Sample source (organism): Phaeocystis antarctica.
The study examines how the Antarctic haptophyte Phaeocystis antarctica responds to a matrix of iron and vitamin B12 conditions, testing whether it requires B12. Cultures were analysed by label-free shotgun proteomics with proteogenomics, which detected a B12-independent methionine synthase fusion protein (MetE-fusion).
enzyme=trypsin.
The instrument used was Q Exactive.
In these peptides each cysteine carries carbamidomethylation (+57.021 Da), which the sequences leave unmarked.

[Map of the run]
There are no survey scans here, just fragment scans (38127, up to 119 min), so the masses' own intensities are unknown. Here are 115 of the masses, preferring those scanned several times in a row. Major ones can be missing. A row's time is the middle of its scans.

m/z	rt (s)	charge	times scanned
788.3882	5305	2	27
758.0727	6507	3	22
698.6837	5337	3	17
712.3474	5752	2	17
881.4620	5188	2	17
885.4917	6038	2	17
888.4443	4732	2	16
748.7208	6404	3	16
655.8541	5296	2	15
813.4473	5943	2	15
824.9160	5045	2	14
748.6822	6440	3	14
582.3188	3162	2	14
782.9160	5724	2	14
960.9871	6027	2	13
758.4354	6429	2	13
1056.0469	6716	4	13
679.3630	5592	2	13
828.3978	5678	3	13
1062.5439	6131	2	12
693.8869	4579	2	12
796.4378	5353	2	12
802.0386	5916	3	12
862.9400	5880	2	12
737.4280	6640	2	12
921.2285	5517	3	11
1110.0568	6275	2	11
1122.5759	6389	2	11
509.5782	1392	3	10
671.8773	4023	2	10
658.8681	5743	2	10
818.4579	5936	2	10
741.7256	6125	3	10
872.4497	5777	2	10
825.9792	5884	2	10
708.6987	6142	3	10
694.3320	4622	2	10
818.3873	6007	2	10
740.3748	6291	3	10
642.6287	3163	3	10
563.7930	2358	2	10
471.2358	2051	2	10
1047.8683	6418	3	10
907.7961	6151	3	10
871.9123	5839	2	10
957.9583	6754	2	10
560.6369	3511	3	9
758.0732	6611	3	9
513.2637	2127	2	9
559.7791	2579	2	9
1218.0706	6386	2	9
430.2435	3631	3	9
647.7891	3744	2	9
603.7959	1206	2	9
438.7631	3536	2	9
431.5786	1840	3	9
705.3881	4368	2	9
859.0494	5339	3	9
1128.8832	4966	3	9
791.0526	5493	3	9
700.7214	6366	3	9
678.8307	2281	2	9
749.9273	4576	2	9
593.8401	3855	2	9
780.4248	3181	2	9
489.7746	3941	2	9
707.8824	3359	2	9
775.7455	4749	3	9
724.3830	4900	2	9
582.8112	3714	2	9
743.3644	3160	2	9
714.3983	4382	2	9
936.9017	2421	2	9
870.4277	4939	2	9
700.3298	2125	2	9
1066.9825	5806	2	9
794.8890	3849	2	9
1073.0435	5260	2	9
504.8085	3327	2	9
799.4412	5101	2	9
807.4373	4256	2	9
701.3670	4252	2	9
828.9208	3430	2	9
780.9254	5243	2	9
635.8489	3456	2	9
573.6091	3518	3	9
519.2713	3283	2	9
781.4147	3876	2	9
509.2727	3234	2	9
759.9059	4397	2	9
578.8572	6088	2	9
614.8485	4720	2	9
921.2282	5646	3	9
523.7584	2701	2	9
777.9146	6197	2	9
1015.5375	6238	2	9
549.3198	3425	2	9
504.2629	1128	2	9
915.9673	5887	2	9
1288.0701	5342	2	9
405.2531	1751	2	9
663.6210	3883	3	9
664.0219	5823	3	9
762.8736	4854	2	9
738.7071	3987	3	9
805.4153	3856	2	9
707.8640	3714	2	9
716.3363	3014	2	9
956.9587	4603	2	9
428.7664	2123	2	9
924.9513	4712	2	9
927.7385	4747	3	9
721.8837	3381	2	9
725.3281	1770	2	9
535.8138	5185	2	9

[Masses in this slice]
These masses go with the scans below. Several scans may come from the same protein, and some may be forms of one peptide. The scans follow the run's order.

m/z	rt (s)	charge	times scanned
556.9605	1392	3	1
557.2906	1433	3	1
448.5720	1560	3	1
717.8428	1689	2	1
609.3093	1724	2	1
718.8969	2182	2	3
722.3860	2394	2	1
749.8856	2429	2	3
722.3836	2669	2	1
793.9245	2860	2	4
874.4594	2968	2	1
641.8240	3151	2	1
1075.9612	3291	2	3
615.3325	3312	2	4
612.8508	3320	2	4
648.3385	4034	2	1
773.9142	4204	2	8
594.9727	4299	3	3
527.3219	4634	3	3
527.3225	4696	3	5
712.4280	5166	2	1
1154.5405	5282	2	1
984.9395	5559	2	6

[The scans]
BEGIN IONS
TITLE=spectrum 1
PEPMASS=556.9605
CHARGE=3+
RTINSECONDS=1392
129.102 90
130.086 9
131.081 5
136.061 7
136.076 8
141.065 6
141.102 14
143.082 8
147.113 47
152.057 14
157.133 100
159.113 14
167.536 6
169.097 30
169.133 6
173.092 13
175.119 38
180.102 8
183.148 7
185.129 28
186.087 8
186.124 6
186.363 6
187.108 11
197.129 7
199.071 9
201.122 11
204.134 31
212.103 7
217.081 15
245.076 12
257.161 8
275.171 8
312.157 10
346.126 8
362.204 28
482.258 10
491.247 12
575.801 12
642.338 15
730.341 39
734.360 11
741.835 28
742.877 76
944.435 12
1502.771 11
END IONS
Best hit: ALSNGARPGSPAVESAGK, probability 90%
Peak assignments: 129.102 is y1-H2O; 130.086 is y1-NH3; 141.102 is internal PA-CO; 147.113 is y1; 157.133 is a2; 169.097 is internal PA; 173.092 is y4-NH3^2; 185.129 is b2; 186.124 is y2-H2O; 187.108 is y2-NH3; 199.071 is internal ES-H2O; 201.122 is internal LS; 204.134 is y2; 217.081 is internal ES; 257.161 is y3-H2O; 275.171 is y3; 362.204 is y4; 491.247 is y5; 642.338 is y14^2; 734.360 is y16-NH3^2; 742.877 is y16^2

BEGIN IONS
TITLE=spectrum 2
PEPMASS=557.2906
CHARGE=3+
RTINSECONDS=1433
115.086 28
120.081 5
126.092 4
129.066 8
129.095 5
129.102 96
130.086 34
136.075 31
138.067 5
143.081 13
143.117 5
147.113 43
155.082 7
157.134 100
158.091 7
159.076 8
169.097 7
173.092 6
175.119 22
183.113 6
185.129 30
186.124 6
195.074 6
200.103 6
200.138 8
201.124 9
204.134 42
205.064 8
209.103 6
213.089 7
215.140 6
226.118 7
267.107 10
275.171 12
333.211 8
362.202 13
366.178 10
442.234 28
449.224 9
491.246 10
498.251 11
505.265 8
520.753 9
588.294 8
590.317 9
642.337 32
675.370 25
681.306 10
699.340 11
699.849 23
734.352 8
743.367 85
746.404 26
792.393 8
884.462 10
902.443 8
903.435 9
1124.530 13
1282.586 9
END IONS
Compared with scan 1, this peptide measures about 0.99 Da heavier. The peaks in common include scan 1's b2, y1, y2, y3, y4, y5 and y14^2. Moved by the same mass, divided by the ion's charge: that scan's y16^2 to 743.367.
Best hit: ALSN[Deamidated]GARPGSPAVESAGK, probability 98%
Peak assignments: 129.066 is internal GA; 129.102 is y1-H2O; 130.086 is y1-NH3; 147.113 is y1; 155.082 is internal PG; 157.134 is a2; 159.076 is internal SA; 169.097 is internal PA; 173.092 is y4-NH3^2; 183.113 is internal LS-H2O; 185.129 is b2; 186.124 is y2-H2O; 201.124 is internal LS; 204.134 is y2; 275.171 is y3; 362.202 is y4; 491.246 is y5; 590.317 is y6; 642.337 is y14^2; 699.849 is y15^2; 734.352 is y16-H2O^2; 743.367 is y16^2

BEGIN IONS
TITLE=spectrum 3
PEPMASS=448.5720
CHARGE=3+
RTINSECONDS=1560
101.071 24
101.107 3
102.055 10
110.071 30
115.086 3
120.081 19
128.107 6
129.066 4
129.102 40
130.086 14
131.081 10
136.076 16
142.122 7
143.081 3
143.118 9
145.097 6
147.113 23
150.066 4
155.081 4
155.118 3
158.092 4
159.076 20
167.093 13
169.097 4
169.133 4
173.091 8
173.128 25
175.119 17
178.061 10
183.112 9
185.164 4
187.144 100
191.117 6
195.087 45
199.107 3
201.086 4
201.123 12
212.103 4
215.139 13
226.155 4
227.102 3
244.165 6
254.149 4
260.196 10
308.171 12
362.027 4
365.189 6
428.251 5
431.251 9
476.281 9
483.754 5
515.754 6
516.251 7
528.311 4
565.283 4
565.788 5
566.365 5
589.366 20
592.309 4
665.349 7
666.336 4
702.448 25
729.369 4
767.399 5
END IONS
Best hit: TIVTAEHANM[Oxidation]LK, probability 99%
Peak assignments: 101.107 is imm. K; 102.055 is imm. E; 110.071 is imm. H; 129.102 is y1-H2O; 130.086 is y1-NH3; 147.113 is y1; 187.144 is a2; 215.139 is b2; 260.196 is y2; 365.189 is y6^2; 483.754 is y9-CH4SO^2; 515.754 is y9^2; 516.251 is y9^2 iso1; 528.311 is y5-CH4SO; 565.283 is y10^2; 565.788 is y10^2 iso1; 592.309 is y5; 729.369 is y6

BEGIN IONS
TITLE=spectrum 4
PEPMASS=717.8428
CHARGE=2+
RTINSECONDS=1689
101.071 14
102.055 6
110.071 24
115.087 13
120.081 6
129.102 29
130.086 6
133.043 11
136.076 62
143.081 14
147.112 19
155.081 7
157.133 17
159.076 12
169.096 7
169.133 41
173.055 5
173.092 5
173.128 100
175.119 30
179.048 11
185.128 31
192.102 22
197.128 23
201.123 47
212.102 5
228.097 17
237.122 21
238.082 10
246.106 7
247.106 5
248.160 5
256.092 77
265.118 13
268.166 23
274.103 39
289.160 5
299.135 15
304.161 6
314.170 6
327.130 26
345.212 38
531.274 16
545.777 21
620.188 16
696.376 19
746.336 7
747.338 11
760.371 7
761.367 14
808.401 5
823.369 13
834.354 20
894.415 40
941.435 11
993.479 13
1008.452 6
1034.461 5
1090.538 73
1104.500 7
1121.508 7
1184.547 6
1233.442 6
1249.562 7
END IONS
Best hit: DGTAPVAYEGEPTK, probability 99%
Peak assignments: 102.055 is imm. E; 129.102 is y1-H2O; 130.086 is y1-NH3; 136.076 is imm. Y; 147.112 is y1; 173.055 is b2; 246.106 is a3; 248.160 is y2; 256.092 is b3-H2O; 268.166 is internal APV; 274.103 is b3; 327.130 is b4-H2O; 345.212 is y3; 531.274 is y5; 545.777 is y10^2; 894.415 is y8; 993.479 is y9; 1090.538 is y10

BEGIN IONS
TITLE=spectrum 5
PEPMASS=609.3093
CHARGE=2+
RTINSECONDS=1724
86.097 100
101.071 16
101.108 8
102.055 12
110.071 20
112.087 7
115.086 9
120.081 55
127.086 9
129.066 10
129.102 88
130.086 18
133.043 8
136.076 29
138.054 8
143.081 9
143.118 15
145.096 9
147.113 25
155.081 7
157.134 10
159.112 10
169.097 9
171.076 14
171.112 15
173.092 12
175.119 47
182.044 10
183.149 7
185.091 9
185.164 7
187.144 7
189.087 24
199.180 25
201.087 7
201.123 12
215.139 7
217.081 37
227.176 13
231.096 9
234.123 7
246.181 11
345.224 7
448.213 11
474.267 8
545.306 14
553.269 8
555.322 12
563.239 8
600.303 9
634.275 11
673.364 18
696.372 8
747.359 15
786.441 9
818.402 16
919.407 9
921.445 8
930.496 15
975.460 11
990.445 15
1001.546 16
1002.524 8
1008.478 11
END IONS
Best hit: SEAGSLQAEAVR, probability 99%
Peak assignments: 86.097 is imm. L/I; 101.071 is imm. Q; 102.055 is imm. E; 112.087 is imm. R-NH3; 175.119 is y1; 189.087 is a2; 217.081 is b2; 345.224 is y3; 474.267 is y4; 545.306 is y5; 600.303 is precursor-H2O^2; 673.364 is y6; 786.441 is y7; 930.496 is y9; 1001.546 is y10

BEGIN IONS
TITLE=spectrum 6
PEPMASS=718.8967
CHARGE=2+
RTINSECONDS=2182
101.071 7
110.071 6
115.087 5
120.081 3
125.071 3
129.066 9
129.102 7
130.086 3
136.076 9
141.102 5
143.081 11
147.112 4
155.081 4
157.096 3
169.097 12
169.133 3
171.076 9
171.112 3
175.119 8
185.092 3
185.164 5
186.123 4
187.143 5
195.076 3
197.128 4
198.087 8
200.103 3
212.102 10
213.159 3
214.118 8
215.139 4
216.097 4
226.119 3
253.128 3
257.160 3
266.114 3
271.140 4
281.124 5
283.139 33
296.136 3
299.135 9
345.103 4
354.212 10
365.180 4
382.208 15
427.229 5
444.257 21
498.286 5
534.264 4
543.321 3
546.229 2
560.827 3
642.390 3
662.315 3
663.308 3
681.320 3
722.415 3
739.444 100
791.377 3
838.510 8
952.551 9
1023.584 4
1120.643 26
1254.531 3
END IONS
Best hit: not identified

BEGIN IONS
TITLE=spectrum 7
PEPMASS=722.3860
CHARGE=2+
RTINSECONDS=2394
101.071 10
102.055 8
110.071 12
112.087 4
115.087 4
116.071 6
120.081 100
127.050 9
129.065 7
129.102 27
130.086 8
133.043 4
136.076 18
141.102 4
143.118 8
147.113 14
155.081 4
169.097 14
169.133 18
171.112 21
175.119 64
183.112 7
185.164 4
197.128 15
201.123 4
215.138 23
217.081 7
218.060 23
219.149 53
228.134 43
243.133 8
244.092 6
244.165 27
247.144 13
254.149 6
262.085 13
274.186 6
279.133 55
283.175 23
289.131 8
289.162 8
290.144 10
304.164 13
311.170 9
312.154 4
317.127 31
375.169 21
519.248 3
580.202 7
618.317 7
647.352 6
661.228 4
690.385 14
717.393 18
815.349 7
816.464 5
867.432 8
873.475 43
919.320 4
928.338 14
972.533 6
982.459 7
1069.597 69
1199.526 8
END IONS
Best hit: LGGM[Oxidation]PVGVVVTENR, probability 99%
Peak assignments: 102.055 is imm. E; 112.087 is imm. R-NH3; 143.118 is a2; 171.112 is b2; 175.119 is y1; 228.134 is b3; 254.149 is internal PVG; 262.085 is internal GGM[Oxidation]; 289.162 is y2; 311.170 is b4-CH4SO; 375.169 is b4; 519.248 is y4; 618.317 is y5; 690.385 is precursor-CH4SO^2; 717.393 is y6; 816.464 is y7; 873.475 is y8; 972.533 is y9; 1069.597 is y10

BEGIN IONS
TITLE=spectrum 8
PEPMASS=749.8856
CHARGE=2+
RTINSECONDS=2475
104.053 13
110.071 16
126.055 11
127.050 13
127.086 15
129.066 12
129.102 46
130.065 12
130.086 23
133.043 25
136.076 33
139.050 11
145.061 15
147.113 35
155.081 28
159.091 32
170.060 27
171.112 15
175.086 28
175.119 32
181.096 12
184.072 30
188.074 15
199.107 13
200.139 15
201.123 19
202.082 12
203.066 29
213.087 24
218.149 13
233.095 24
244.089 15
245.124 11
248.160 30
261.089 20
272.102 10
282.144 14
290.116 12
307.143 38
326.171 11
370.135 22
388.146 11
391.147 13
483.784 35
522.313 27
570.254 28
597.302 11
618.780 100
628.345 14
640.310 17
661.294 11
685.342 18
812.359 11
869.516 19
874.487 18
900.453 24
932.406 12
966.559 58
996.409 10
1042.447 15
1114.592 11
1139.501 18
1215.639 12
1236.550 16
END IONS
Best hit: WPTTLSQGPQGQAK, probability 90%
Peak assignments: 129.102 is y1-H2O; 130.086 is y1-NH3; 147.113 is y1; 159.091 is imm. W; 200.139 is y2-H2O; 201.123 is y2-NH3; 218.149 is y2; 628.345 is y6; 900.453 is y9; 1114.592 is y11; 1215.639 is y12

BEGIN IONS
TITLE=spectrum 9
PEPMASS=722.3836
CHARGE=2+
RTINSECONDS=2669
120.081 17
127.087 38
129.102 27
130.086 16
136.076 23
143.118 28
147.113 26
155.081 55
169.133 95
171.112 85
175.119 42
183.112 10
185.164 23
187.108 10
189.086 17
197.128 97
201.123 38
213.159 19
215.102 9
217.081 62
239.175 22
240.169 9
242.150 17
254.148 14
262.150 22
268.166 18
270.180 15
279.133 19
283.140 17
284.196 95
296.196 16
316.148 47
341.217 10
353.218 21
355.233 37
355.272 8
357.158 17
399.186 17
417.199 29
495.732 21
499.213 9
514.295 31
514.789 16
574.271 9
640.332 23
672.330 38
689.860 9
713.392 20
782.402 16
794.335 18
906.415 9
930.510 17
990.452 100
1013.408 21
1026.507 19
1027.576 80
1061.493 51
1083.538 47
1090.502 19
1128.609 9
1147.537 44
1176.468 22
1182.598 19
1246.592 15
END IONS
Best hit: VALVAPVCTAEGEK, probability 90%
Peak assignments: 129.102 is y1-H2O; 130.086 is y1-NH3; 143.118 is a2; 147.113 is y1; 171.112 is b2; 268.166 is internal VAP; 284.196 is b3; 316.148 is y3-NH3; 355.233 is internal ALVA; 357.158 is internal PVC; 495.732 is y9^2; 794.335 is y7; 990.452 is y9; 1061.493 is y10

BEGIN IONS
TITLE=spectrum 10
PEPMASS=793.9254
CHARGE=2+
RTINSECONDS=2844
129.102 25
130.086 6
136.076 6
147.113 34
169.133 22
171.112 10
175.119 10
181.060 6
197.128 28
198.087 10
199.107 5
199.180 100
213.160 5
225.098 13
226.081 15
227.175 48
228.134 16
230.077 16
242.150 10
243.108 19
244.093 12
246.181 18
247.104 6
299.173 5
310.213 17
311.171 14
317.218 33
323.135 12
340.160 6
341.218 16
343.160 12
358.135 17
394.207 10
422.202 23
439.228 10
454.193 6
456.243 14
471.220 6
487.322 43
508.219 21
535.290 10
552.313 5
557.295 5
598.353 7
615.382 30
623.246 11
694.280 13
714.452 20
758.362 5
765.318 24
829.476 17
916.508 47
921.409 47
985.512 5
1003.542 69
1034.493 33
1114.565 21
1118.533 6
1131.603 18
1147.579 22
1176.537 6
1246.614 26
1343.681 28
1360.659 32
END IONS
Best hit: LLNDQSSDVQGLAVK, probability 99%
Peak assignments: 129.102 is y1-H2O; 130.086 is y1-NH3; 147.113 is y1; 171.112 is internal GL; 199.180 is a2; 227.175 is b2; 228.134 is internal LN; 230.077 is internal ND; 242.150 is internal GLA; 244.093 is internal DQ; 246.181 is y2; 299.173 is internal QGL; 317.218 is y3; 341.218 is b3; 343.160 is internal LND; 358.135 is internal NDQ; 456.243 is b4; 471.220 is internal LNDQ; 487.322 is y5; 557.295 is y11-H2O^2; 598.353 is y6-NH3; 615.382 is y6; 714.452 is y7; 758.362 is b7; 829.476 is y8; 916.508 is y9; 1003.542 is y10; 1114.565 is y11-NH3; 1131.603 is y11; 1246.614 is y12; 1360.659 is y13

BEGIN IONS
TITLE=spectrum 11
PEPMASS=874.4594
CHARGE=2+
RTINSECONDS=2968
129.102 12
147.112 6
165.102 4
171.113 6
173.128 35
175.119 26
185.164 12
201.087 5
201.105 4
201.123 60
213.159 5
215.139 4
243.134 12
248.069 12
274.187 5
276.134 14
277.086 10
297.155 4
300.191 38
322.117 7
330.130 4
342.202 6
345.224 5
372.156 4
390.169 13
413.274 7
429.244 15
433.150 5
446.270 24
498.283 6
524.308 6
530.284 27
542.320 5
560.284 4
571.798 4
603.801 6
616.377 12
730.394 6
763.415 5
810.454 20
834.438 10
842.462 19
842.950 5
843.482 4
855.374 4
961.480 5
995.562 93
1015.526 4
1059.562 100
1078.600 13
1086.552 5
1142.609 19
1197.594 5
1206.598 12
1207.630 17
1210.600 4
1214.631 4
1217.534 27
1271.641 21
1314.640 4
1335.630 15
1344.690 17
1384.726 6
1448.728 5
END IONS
Best hit: TVVLEM[Oxidation]PQAM[Oxidation]AVTAVR, probability 99%
Peak assignments: 171.113 is internal AV; 173.128 is a2; 175.119 is y1; 185.164 is internal VL-CO; 201.123 is b2; 213.159 is internal VL; 215.139 is internal LE-CO; 243.134 is internal LE; 274.187 is y2; 277.086 is internal EM[Oxidation]; 297.155 is internal PQA; 300.191 is b3; 342.202 is internal VLE; 345.224 is y3; 372.156 is internal LEM[Oxidation]-H2O; 390.169 is internal LEM[Oxidation]; 413.274 is b4; 429.244 is y4-NH3; 446.270 is y4; 498.283 is y10-CH4SO^2; 524.308 is b5-H2O; 530.284 is y10^2; 542.320 is b5; 603.801 is y11^2; 616.377 is y6; 763.415 is y7; 842.462 is precursor-CH4SO^2; 995.562 is y10-CH4SO; 1059.562 is y10; 1206.598 is y11; 1271.641 is y12-CH4SO; 1335.630 is y12; 1384.726 is y13-CH4SO; 1448.728 is y13

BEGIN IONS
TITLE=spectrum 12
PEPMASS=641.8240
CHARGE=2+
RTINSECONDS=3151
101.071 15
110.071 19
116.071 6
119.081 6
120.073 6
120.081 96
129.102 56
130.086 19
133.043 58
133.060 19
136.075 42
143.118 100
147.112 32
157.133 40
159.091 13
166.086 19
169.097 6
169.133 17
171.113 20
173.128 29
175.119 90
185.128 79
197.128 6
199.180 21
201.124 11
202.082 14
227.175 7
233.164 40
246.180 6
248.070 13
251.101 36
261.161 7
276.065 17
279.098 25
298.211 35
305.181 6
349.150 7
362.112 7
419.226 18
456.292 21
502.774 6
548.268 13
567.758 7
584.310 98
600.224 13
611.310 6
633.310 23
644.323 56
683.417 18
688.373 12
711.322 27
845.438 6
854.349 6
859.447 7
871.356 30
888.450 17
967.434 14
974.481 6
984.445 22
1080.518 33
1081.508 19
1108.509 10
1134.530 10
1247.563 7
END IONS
Best hit: IALLCYENGTK selected as M+1, probability 90%
Peak assignments: 129.102 is y1-H2O; 130.086 is y1-NH3; 133.043 is imm. C(cam); 136.075 is imm. Y; 147.112 is y1; 157.133 is a2; 185.128 is b2; 298.211 is b3; 305.181 is y3; 419.226 is y4; 548.268 is y5; 711.322 is y6; 871.356 is y7; 984.445 is y8

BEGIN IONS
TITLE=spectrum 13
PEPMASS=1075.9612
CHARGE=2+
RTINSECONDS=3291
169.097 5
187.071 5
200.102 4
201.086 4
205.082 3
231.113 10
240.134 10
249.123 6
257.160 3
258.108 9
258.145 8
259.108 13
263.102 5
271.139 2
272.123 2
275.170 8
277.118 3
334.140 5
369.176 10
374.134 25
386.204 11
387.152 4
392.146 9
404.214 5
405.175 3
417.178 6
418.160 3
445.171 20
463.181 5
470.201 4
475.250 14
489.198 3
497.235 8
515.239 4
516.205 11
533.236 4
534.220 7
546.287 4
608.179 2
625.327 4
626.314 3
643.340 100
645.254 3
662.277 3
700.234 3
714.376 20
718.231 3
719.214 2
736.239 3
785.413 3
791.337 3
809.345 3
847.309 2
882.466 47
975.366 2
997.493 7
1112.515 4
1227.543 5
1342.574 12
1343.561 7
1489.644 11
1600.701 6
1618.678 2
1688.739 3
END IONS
Best hit: EFDAAQFDDDDPAAPAAEQK, probability 99%
Peak assignments: 169.097 is internal PA; 187.071 is internal DA; 200.102 is internal AQ; 201.086 is internal AE; 240.134 is internal PAA; 249.123 is a2; 257.160 is y2-H2O; 258.108 is internal EQ; 258.145 is y2-NH3; 259.108 is b2-H2O; 263.102 is internal FD; 271.139 is internal AAQ; 272.123 is internal AAE; 275.170 is y2; 277.118 is b2; 334.140 is internal FDA; 369.176 is internal PAAE; 374.134 is b3-H2O; 386.204 is y3-H2O; 392.146 is b3; 404.214 is y3; 405.175 is internal FDAA; 445.171 is b4-H2O; 463.181 is b4; 475.250 is y4; 497.235 is internal PAAEQ; 516.205 is b5-H2O; 534.220 is b5; 546.287 is y5; 625.327 is y6-H2O; 626.314 is y6-NH3; 643.340 is y6; 645.254 is b6-NH3; 662.277 is b6; 714.376 is y7; 785.413 is y8; 791.337 is b7-H2O; 809.345 is b7; 882.466 is y9; 997.493 is y10; 1112.515 is y11; 1227.543 is y12; 1342.574 is y13; 1489.644 is y14; 1688.739 is y16

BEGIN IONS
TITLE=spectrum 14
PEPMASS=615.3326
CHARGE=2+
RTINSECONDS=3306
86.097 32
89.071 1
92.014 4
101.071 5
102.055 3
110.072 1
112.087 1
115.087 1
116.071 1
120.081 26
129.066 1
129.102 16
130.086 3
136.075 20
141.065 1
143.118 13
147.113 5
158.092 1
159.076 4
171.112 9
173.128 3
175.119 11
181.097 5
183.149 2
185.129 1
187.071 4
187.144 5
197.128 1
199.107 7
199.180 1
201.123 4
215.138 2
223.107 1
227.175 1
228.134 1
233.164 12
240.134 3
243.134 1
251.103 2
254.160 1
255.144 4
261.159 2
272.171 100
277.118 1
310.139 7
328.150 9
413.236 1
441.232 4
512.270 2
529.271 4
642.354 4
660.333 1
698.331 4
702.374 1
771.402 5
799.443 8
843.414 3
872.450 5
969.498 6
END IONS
Best hit: LFPTEIAADPR, probability 99%
Peak assignments: 86.097 is imm. L/I; 102.055 is imm. E; 112.087 is imm. R-NH3; 120.081 is imm. F; 158.092 is y1-NH3; 159.076 is internal AD-CO; 171.112 is internal PT-CO; 175.119 is y1; 181.097 is internal PT-H2O; 185.129 is internal IA; 187.071 is internal AD; 199.107 is internal PT; 215.138 is internal EI-CO; 233.164 is a2; 243.134 is internal EI; 254.160 is y2-H2O; 255.144 is y2-NH3; 261.159 is b2; 272.171 is y2; 310.139 is internal PTE-H2O; 328.150 is internal PTE; 441.232 is internal PTEI; 512.270 is internal PTEIA; 529.271 is y5; 642.354 is y6; 771.402 is y7; 872.450 is y8; 969.498 is y9

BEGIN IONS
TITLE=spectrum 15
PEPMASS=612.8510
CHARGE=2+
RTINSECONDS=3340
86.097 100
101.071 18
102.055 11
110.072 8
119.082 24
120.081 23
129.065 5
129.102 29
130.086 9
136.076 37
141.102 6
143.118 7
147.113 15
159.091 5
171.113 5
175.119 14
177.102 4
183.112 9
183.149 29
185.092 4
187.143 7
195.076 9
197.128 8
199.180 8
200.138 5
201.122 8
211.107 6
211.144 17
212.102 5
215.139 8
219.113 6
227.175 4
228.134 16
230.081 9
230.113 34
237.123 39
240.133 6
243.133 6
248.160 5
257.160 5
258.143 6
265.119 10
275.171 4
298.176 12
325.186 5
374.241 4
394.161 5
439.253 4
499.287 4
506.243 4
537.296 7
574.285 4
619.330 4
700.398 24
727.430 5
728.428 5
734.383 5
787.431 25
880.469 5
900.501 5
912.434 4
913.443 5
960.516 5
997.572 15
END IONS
Best hit: LNPLSPEVISR, probability 99%
Peak assignments: 86.097 is imm. L/I; 102.055 is imm. E; 175.119 is y1; 200.138 is a2; 211.107 is b2-NH3; 228.134 is b2; 298.176 is internal PLS; 325.186 is b3; 439.253 is internal PEVI; 499.287 is y9^2; 700.398 is y6; 787.431 is y7; 997.572 is y9

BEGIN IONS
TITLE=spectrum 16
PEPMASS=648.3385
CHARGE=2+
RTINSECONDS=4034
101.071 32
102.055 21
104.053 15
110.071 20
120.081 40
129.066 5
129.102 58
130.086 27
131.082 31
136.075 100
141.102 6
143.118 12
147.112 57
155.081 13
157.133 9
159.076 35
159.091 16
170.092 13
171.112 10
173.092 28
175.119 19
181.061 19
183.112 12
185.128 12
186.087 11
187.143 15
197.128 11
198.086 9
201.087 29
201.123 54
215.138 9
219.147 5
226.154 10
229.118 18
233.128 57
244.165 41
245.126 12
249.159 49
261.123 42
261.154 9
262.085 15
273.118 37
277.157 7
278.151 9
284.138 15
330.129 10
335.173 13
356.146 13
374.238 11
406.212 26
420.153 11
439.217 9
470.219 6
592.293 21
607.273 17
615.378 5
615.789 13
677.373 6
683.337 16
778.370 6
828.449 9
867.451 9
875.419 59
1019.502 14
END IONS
Best hit: YLGSMEGAILGGK, probability 90%
Peak assignments: 102.055 is imm. E; 104.053 is imm. M; 129.102 is y1-H2O; 130.086 is y1-NH3; 136.075 is imm. Y; 147.112 is y1; 249.159 is a2; 261.154 is y3; 277.157 is b2; 374.238 is y4; 615.378 is y7; 1019.502 is y11
Likely co-fragmented peptide: SANM[Oxidation]PWWAGMK (2+, m/z 647.79): 159.076 is b2; 273.118 is b3; 278.151 is y2; 335.173 is y3; 406.212 is y4; 420.153 is b4; 592.293 is y5; 778.370 is y6; 875.419 is y7

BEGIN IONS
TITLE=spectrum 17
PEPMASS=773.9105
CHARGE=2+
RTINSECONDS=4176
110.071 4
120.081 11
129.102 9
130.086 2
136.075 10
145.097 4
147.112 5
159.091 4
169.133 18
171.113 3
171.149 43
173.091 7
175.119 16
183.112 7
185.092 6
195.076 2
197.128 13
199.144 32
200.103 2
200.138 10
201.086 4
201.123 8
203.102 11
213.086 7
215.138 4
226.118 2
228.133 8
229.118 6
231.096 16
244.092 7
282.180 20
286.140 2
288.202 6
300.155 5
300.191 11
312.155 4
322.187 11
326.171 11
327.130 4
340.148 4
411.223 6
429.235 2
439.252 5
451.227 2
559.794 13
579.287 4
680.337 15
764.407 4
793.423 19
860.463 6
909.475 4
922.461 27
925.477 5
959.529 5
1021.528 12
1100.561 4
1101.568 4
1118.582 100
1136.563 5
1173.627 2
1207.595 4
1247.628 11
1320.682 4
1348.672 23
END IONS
Best hit: VVTEPVELTQEFR, probability 99%
Peak assignments: 120.081 is imm. F; 169.133 is internal PV-CO; 171.149 is a2; 175.119 is y1; 183.112 is internal VT-H2O; 197.128 is internal PV; 199.144 is b2; 201.123 is internal VT; 203.102 is internal TE-CO; 213.086 is internal TE-H2O; 215.138 is internal LT; 229.118 is internal VE; 231.096 is internal TE; 282.180 is b3-H2O; 300.191 is b3; 322.187 is y2; 326.171 is internal EPV; 411.223 is b4-H2O; 429.235 is b4; 439.252 is internal PVEL; 451.227 is y3; 559.794 is y9^2; 579.287 is y4; 680.337 is y5; 793.423 is y6; 922.461 is y7; 1021.528 is y8; 1118.582 is y9; 1247.628 is y10; 1348.672 is y11

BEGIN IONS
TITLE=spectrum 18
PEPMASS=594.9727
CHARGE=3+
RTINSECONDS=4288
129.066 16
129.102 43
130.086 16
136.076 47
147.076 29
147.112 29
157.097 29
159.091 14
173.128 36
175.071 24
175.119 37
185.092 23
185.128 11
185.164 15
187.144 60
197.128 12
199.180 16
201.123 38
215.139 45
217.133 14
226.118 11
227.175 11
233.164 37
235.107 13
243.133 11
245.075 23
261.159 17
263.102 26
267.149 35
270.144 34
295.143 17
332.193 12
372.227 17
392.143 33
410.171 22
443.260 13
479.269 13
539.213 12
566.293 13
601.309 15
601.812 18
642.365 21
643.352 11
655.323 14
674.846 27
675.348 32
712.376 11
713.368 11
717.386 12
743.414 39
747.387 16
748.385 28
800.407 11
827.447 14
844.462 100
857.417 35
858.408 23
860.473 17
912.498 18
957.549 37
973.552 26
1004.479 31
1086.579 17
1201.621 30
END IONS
Best hit: SSLFFDEITTNRPQK, probability 99%
Peak assignments: 129.102 is y1-H2O; 130.086 is y1-NH3; 147.076 is a2; 147.112 is y1; 175.071 is b2; 270.144 is b3-H2O; 372.227 is y3; 392.143 is internal FDE; 410.171 is internal FFD; 479.269 is y8^2; 539.213 is internal FFDE; 601.309 is y10^2; 601.812 is y10^2 iso1; 642.365 is y5; 674.846 is y11^2; 675.348 is y11^2 iso1; 743.414 is y6; 748.385 is y12^2; 827.447 is y7-NH3; 844.462 is y7; 957.549 is y8; 1086.579 is y9; 1201.621 is y10

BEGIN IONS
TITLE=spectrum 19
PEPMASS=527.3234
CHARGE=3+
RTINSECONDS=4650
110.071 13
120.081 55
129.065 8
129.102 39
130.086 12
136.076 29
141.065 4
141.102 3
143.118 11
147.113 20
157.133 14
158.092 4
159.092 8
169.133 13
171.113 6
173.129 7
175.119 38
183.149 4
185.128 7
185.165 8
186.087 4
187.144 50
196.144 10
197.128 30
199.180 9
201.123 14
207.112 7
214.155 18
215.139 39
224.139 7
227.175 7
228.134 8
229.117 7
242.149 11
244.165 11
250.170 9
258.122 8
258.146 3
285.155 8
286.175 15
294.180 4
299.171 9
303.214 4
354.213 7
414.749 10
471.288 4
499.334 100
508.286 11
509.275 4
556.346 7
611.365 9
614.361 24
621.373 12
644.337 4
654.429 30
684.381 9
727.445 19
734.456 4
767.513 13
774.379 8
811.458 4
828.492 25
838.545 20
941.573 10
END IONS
Best hit: QLVQGLLTIDPVKR, probability 99%
Peak assignments: 158.092 is y1-NH3; 175.119 is y1; 214.155 is a2; 224.139 is b2-H2O; 242.149 is b2; 250.170 is y4^2; 285.155 is internal VQG; 299.171 is y5-NH3^2; 303.214 is y2; 414.749 is y7^2; 471.288 is y8^2; 499.334 is y4; 508.286 is b5-H2O; 509.275 is b5-NH3; 556.346 is y10^2; 611.365 is y11-H2O^2; 614.361 is y5; 621.373 is b6-H2O; 727.445 is y6; 734.456 is b7-H2O; 811.458 is y7-NH3; 828.492 is y7; 941.573 is y8

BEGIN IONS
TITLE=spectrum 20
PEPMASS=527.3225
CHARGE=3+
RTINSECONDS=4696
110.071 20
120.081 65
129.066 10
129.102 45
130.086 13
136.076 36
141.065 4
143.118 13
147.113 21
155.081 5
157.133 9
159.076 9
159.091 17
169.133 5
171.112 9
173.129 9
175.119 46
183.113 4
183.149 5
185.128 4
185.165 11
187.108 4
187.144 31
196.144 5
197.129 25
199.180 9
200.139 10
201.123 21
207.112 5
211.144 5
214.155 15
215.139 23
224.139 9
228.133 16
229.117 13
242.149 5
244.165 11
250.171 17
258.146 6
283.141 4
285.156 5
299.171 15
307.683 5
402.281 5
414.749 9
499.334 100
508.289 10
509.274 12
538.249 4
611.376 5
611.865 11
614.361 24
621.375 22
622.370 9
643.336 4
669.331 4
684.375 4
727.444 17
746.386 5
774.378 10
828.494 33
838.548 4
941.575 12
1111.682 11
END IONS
Same precursor as scan 19. Shared peaks include that scan's y1, y4, y4^2, y5, y6, y7, y7^2 and y8.
Best hit: QLVQGLLTIDPVKR, probability 99%
Peak assignments: 143.118 is internal GL-CO; 169.133 is internal PV-CO; 171.112 is internal GL; 175.119 is y1; 187.144 is internal LT-CO; 197.129 is internal PV; 200.139 is internal VQ-CO; 201.123 is internal ID-CO; 214.155 is a2; 215.139 is internal LT; 224.139 is b2-H2O; 228.133 is internal VQ; 229.117 is internal ID; 242.149 is b2; 250.171 is y4^2; 285.156 is internal VQG; 299.171 is y5-NH3^2; 307.683 is y5^2; 402.281 is y3; 414.749 is y7^2; 499.334 is y4; 508.289 is b5-H2O; 509.274 is b5-NH3; 611.865 is y11-NH3^2; 614.361 is y5; 621.375 is b6-H2O; 727.444 is y6; 828.494 is y7; 941.575 is y8; 1111.682 is y10

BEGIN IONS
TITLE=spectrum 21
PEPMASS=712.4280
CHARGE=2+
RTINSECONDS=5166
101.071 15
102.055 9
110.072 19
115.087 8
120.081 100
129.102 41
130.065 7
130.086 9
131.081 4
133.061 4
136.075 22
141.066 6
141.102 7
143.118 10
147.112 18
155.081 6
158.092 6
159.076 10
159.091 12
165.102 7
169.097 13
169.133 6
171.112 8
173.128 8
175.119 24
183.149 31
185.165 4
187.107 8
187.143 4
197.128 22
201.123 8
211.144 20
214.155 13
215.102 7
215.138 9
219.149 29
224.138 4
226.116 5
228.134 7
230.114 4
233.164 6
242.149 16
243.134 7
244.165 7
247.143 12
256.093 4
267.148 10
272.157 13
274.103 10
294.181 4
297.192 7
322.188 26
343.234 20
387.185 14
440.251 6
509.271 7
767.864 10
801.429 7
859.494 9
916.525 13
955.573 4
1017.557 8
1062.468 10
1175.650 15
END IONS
Relative to scan 20, the neutral mass is about 156.10 Da lighter. The peaks in common include that scan's b2. Shifted by that mass: scan 20's y4 to 343.234 (y3 here), y10 to 955.573 (y9 here).
Best hit: QLVQGLLTIDPVK, probability 90%
Peak assignments: 101.071 is a1; 129.102 is y1-H2O; 130.086 is y1-NH3; 147.112 is y1; 214.155 is a2; 224.138 is b2-H2O; 242.149 is b2; 343.234 is y3; 440.251 is y4-H2O; 509.271 is b5-NH3; 955.573 is y9

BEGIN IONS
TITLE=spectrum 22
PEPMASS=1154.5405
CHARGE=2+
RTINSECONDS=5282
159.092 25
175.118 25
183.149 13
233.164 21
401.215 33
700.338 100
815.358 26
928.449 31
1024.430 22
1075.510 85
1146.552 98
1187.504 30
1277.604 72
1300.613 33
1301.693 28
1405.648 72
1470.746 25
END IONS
Best hit: FLNEDNGLQMAFLDGNQPER, probability 90%
Peak assignments: 175.118 is y1; 233.164 is a2; 401.215 is y3; 700.338 is y6; 815.358 is y7; 928.449 is y8; 1075.510 is y9; 1146.552 is y10; 1277.604 is y11; 1405.648 is y12

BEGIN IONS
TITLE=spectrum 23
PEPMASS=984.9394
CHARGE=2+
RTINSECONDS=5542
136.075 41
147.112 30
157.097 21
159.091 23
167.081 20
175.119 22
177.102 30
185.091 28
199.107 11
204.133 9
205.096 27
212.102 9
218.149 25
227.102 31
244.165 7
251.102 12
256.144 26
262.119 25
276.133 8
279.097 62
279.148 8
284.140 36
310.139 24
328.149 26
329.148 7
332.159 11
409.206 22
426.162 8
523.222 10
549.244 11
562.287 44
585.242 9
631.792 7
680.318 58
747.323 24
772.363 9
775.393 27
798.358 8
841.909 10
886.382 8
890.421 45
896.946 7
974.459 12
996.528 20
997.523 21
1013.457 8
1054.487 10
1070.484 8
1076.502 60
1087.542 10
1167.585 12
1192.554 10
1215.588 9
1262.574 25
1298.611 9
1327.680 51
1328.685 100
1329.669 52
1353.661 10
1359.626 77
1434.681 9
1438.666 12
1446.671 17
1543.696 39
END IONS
Best hit: YDFPSPWWDNVSQEAK, probability 99%
Peak assignments: 136.075 is imm. Y; 147.112 is y1; 157.097 is internal PS-CO; 159.091 is imm. W; 167.081 is internal PS-H2O; 185.091 is internal PS; 218.149 is y2; 251.102 is a2; 256.144 is internal PW-CO; 279.097 is b2; 284.140 is internal PW; 332.159 is internal FPS; 426.162 is b3; 523.222 is b4; 562.287 is y5; 585.242 is internal PWWD; 631.792 is y10^2; 680.318 is y11^2; 772.363 is y13^2; 775.393 is y7; 798.358 is internal PWWDNV; 890.421 is y8; 1076.502 is y9; 1262.574 is y10; 1359.626 is y11; 1446.671 is y12; 1543.696 is y13

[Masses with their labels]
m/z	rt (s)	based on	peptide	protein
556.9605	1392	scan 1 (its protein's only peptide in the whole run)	ALSNGARPGSPAVESAGK	Uncharacterized protein (A0A7S0ERJ9) (rests on one peptide)
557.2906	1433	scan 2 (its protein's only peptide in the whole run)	ALSN[Deamidated]GARPGSPAVESAGK	Uncharacterized protein (A0A7S0ERJ9) (rests on one peptide)
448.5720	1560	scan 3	TIVTAEHANM[Oxidation]LK	Acetyl-CoA carboxylase (A0A7S0EWT1)
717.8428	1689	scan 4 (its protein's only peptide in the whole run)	DGTAPVAYEGEPTK	Endoplasmic reticulum resident protein 29 C-terminal domain-containing protein (A0A7S0HJ98) (rests on one peptide)
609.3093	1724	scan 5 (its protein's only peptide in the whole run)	SEAGSLQAEAVR	Uncharacterized protein (A0A7S0H940) (rests on one peptide)
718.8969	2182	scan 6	unknown	-
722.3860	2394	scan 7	LGGM[Oxidation]PVGVVVTENR	Acetyl-CoA carboxylase (A0A7S0EWT1)
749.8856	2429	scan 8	WPTTLSQGPQGQAK	15-cis-phytoene desaturase, chloroplastic/chromoplastic (A0A7S0NFU5)
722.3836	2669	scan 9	VALVAPVCTAEGEK	protein-synthesizing GTPase (A0A7S0EZC6)
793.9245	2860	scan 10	LLNDQSSDVQGLAVK	HEAT repeat-containing protein 1 (A0A7S0EU63)
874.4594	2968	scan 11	TVVLEM[Oxidation]PQAM[Oxidation]AVTAVR	HEAT repeat-containing protein 1 (A0A7S0EU63)
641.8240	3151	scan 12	IALLCYENGTK selected as M+1	rpl2
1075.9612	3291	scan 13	EFDAAQFDDDDPAAPAAEQK	15-cis-phytoene desaturase, chloroplastic/chromoplastic (A0A7S0NFU5)
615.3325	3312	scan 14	LFPTEIAADPR	15-cis-phytoene desaturase, chloroplastic/chromoplastic (A0A7S0NFU5)
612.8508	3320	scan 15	LNPLSPEVISR	protein-synthesizing GTPase (A0A7S0EZC6)
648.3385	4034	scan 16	YLGSMEGAILGGK	15-cis-phytoene desaturase, chloroplastic/chromoplastic (A0A7S0NFU5)
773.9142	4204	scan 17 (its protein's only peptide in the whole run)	VVTEPVELTQEFR	NADH:ubiquinone oxidoreductase 30kDa subunit domain-containing protein (A0A7S0HJX4) (rests on one peptide)
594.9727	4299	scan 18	SSLFFDEITTNRPQK	rpl2
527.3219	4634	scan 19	QLVQGLLTIDPVKR	Protein kinase domain-containing protein (A0A7S0HAL6)
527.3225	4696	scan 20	QLVQGLLTIDPVKR	Protein kinase domain-containing protein (A0A7S0HAL6)
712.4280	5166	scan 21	QLVQGLLTIDPVK	Protein kinase domain-containing protein (A0A7S0HAL6)
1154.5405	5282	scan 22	FLNEDNGLQMAFLDGNQPER	15-cis-phytoene desaturase, chloroplastic/chromoplastic (A0A7S0NFU5)
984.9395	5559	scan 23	YDFPSPWWDNVSQEAK	Protein kinase domain-containing protein (A0A7S0HAL6)

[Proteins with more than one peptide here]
- Scans 3 and 7: 2 peptides of Acetyl-CoA carboxylase (PANT1444_LOCUS14219, A0A7S0EWT1). These scans cover residues 532-543 and 1034-1047 of its 1322 residues.
- Scans 8, 13, 14, 16 and 22: 5 peptides of 15-cis-phytoene desaturase, chloroplastic/chromoplastic (PANT1444_LOCUS20777, A0A7S0NFU5). These scans cover residues 139-158, 323-347, 392-404 and 468-487 of its 492 residues.
- Scans 9 and 15: 2 peptides of protein-synthesizing GTPase (PANT1444_LOCUS15271, A0A7S0EZC6). These scans cover residues 54-64 and 449-462 of its 492 residues.
- Scans 10 and 11: 2 peptides of HEAT repeat-containing protein 1 (PANT1444_LOCUS11801, A0A7S0EU63). These scans cover residues 66-80 and 122-137 of its 202 residues.
- Scans 12 and 18: 2 peptides of Large ribosomal subunit protein uL2m (rpl2, G9FI66). These scans cover residues 17-31 and 96-106 of its 280 residues.
- Scans 19, 20, 21 and 23: 3 peptides of Protein kinase domain-containing protein (PANT1444_LOCUS2151, A0A7S0HAL6). These scans cover residues 27-56 of its 117 residues.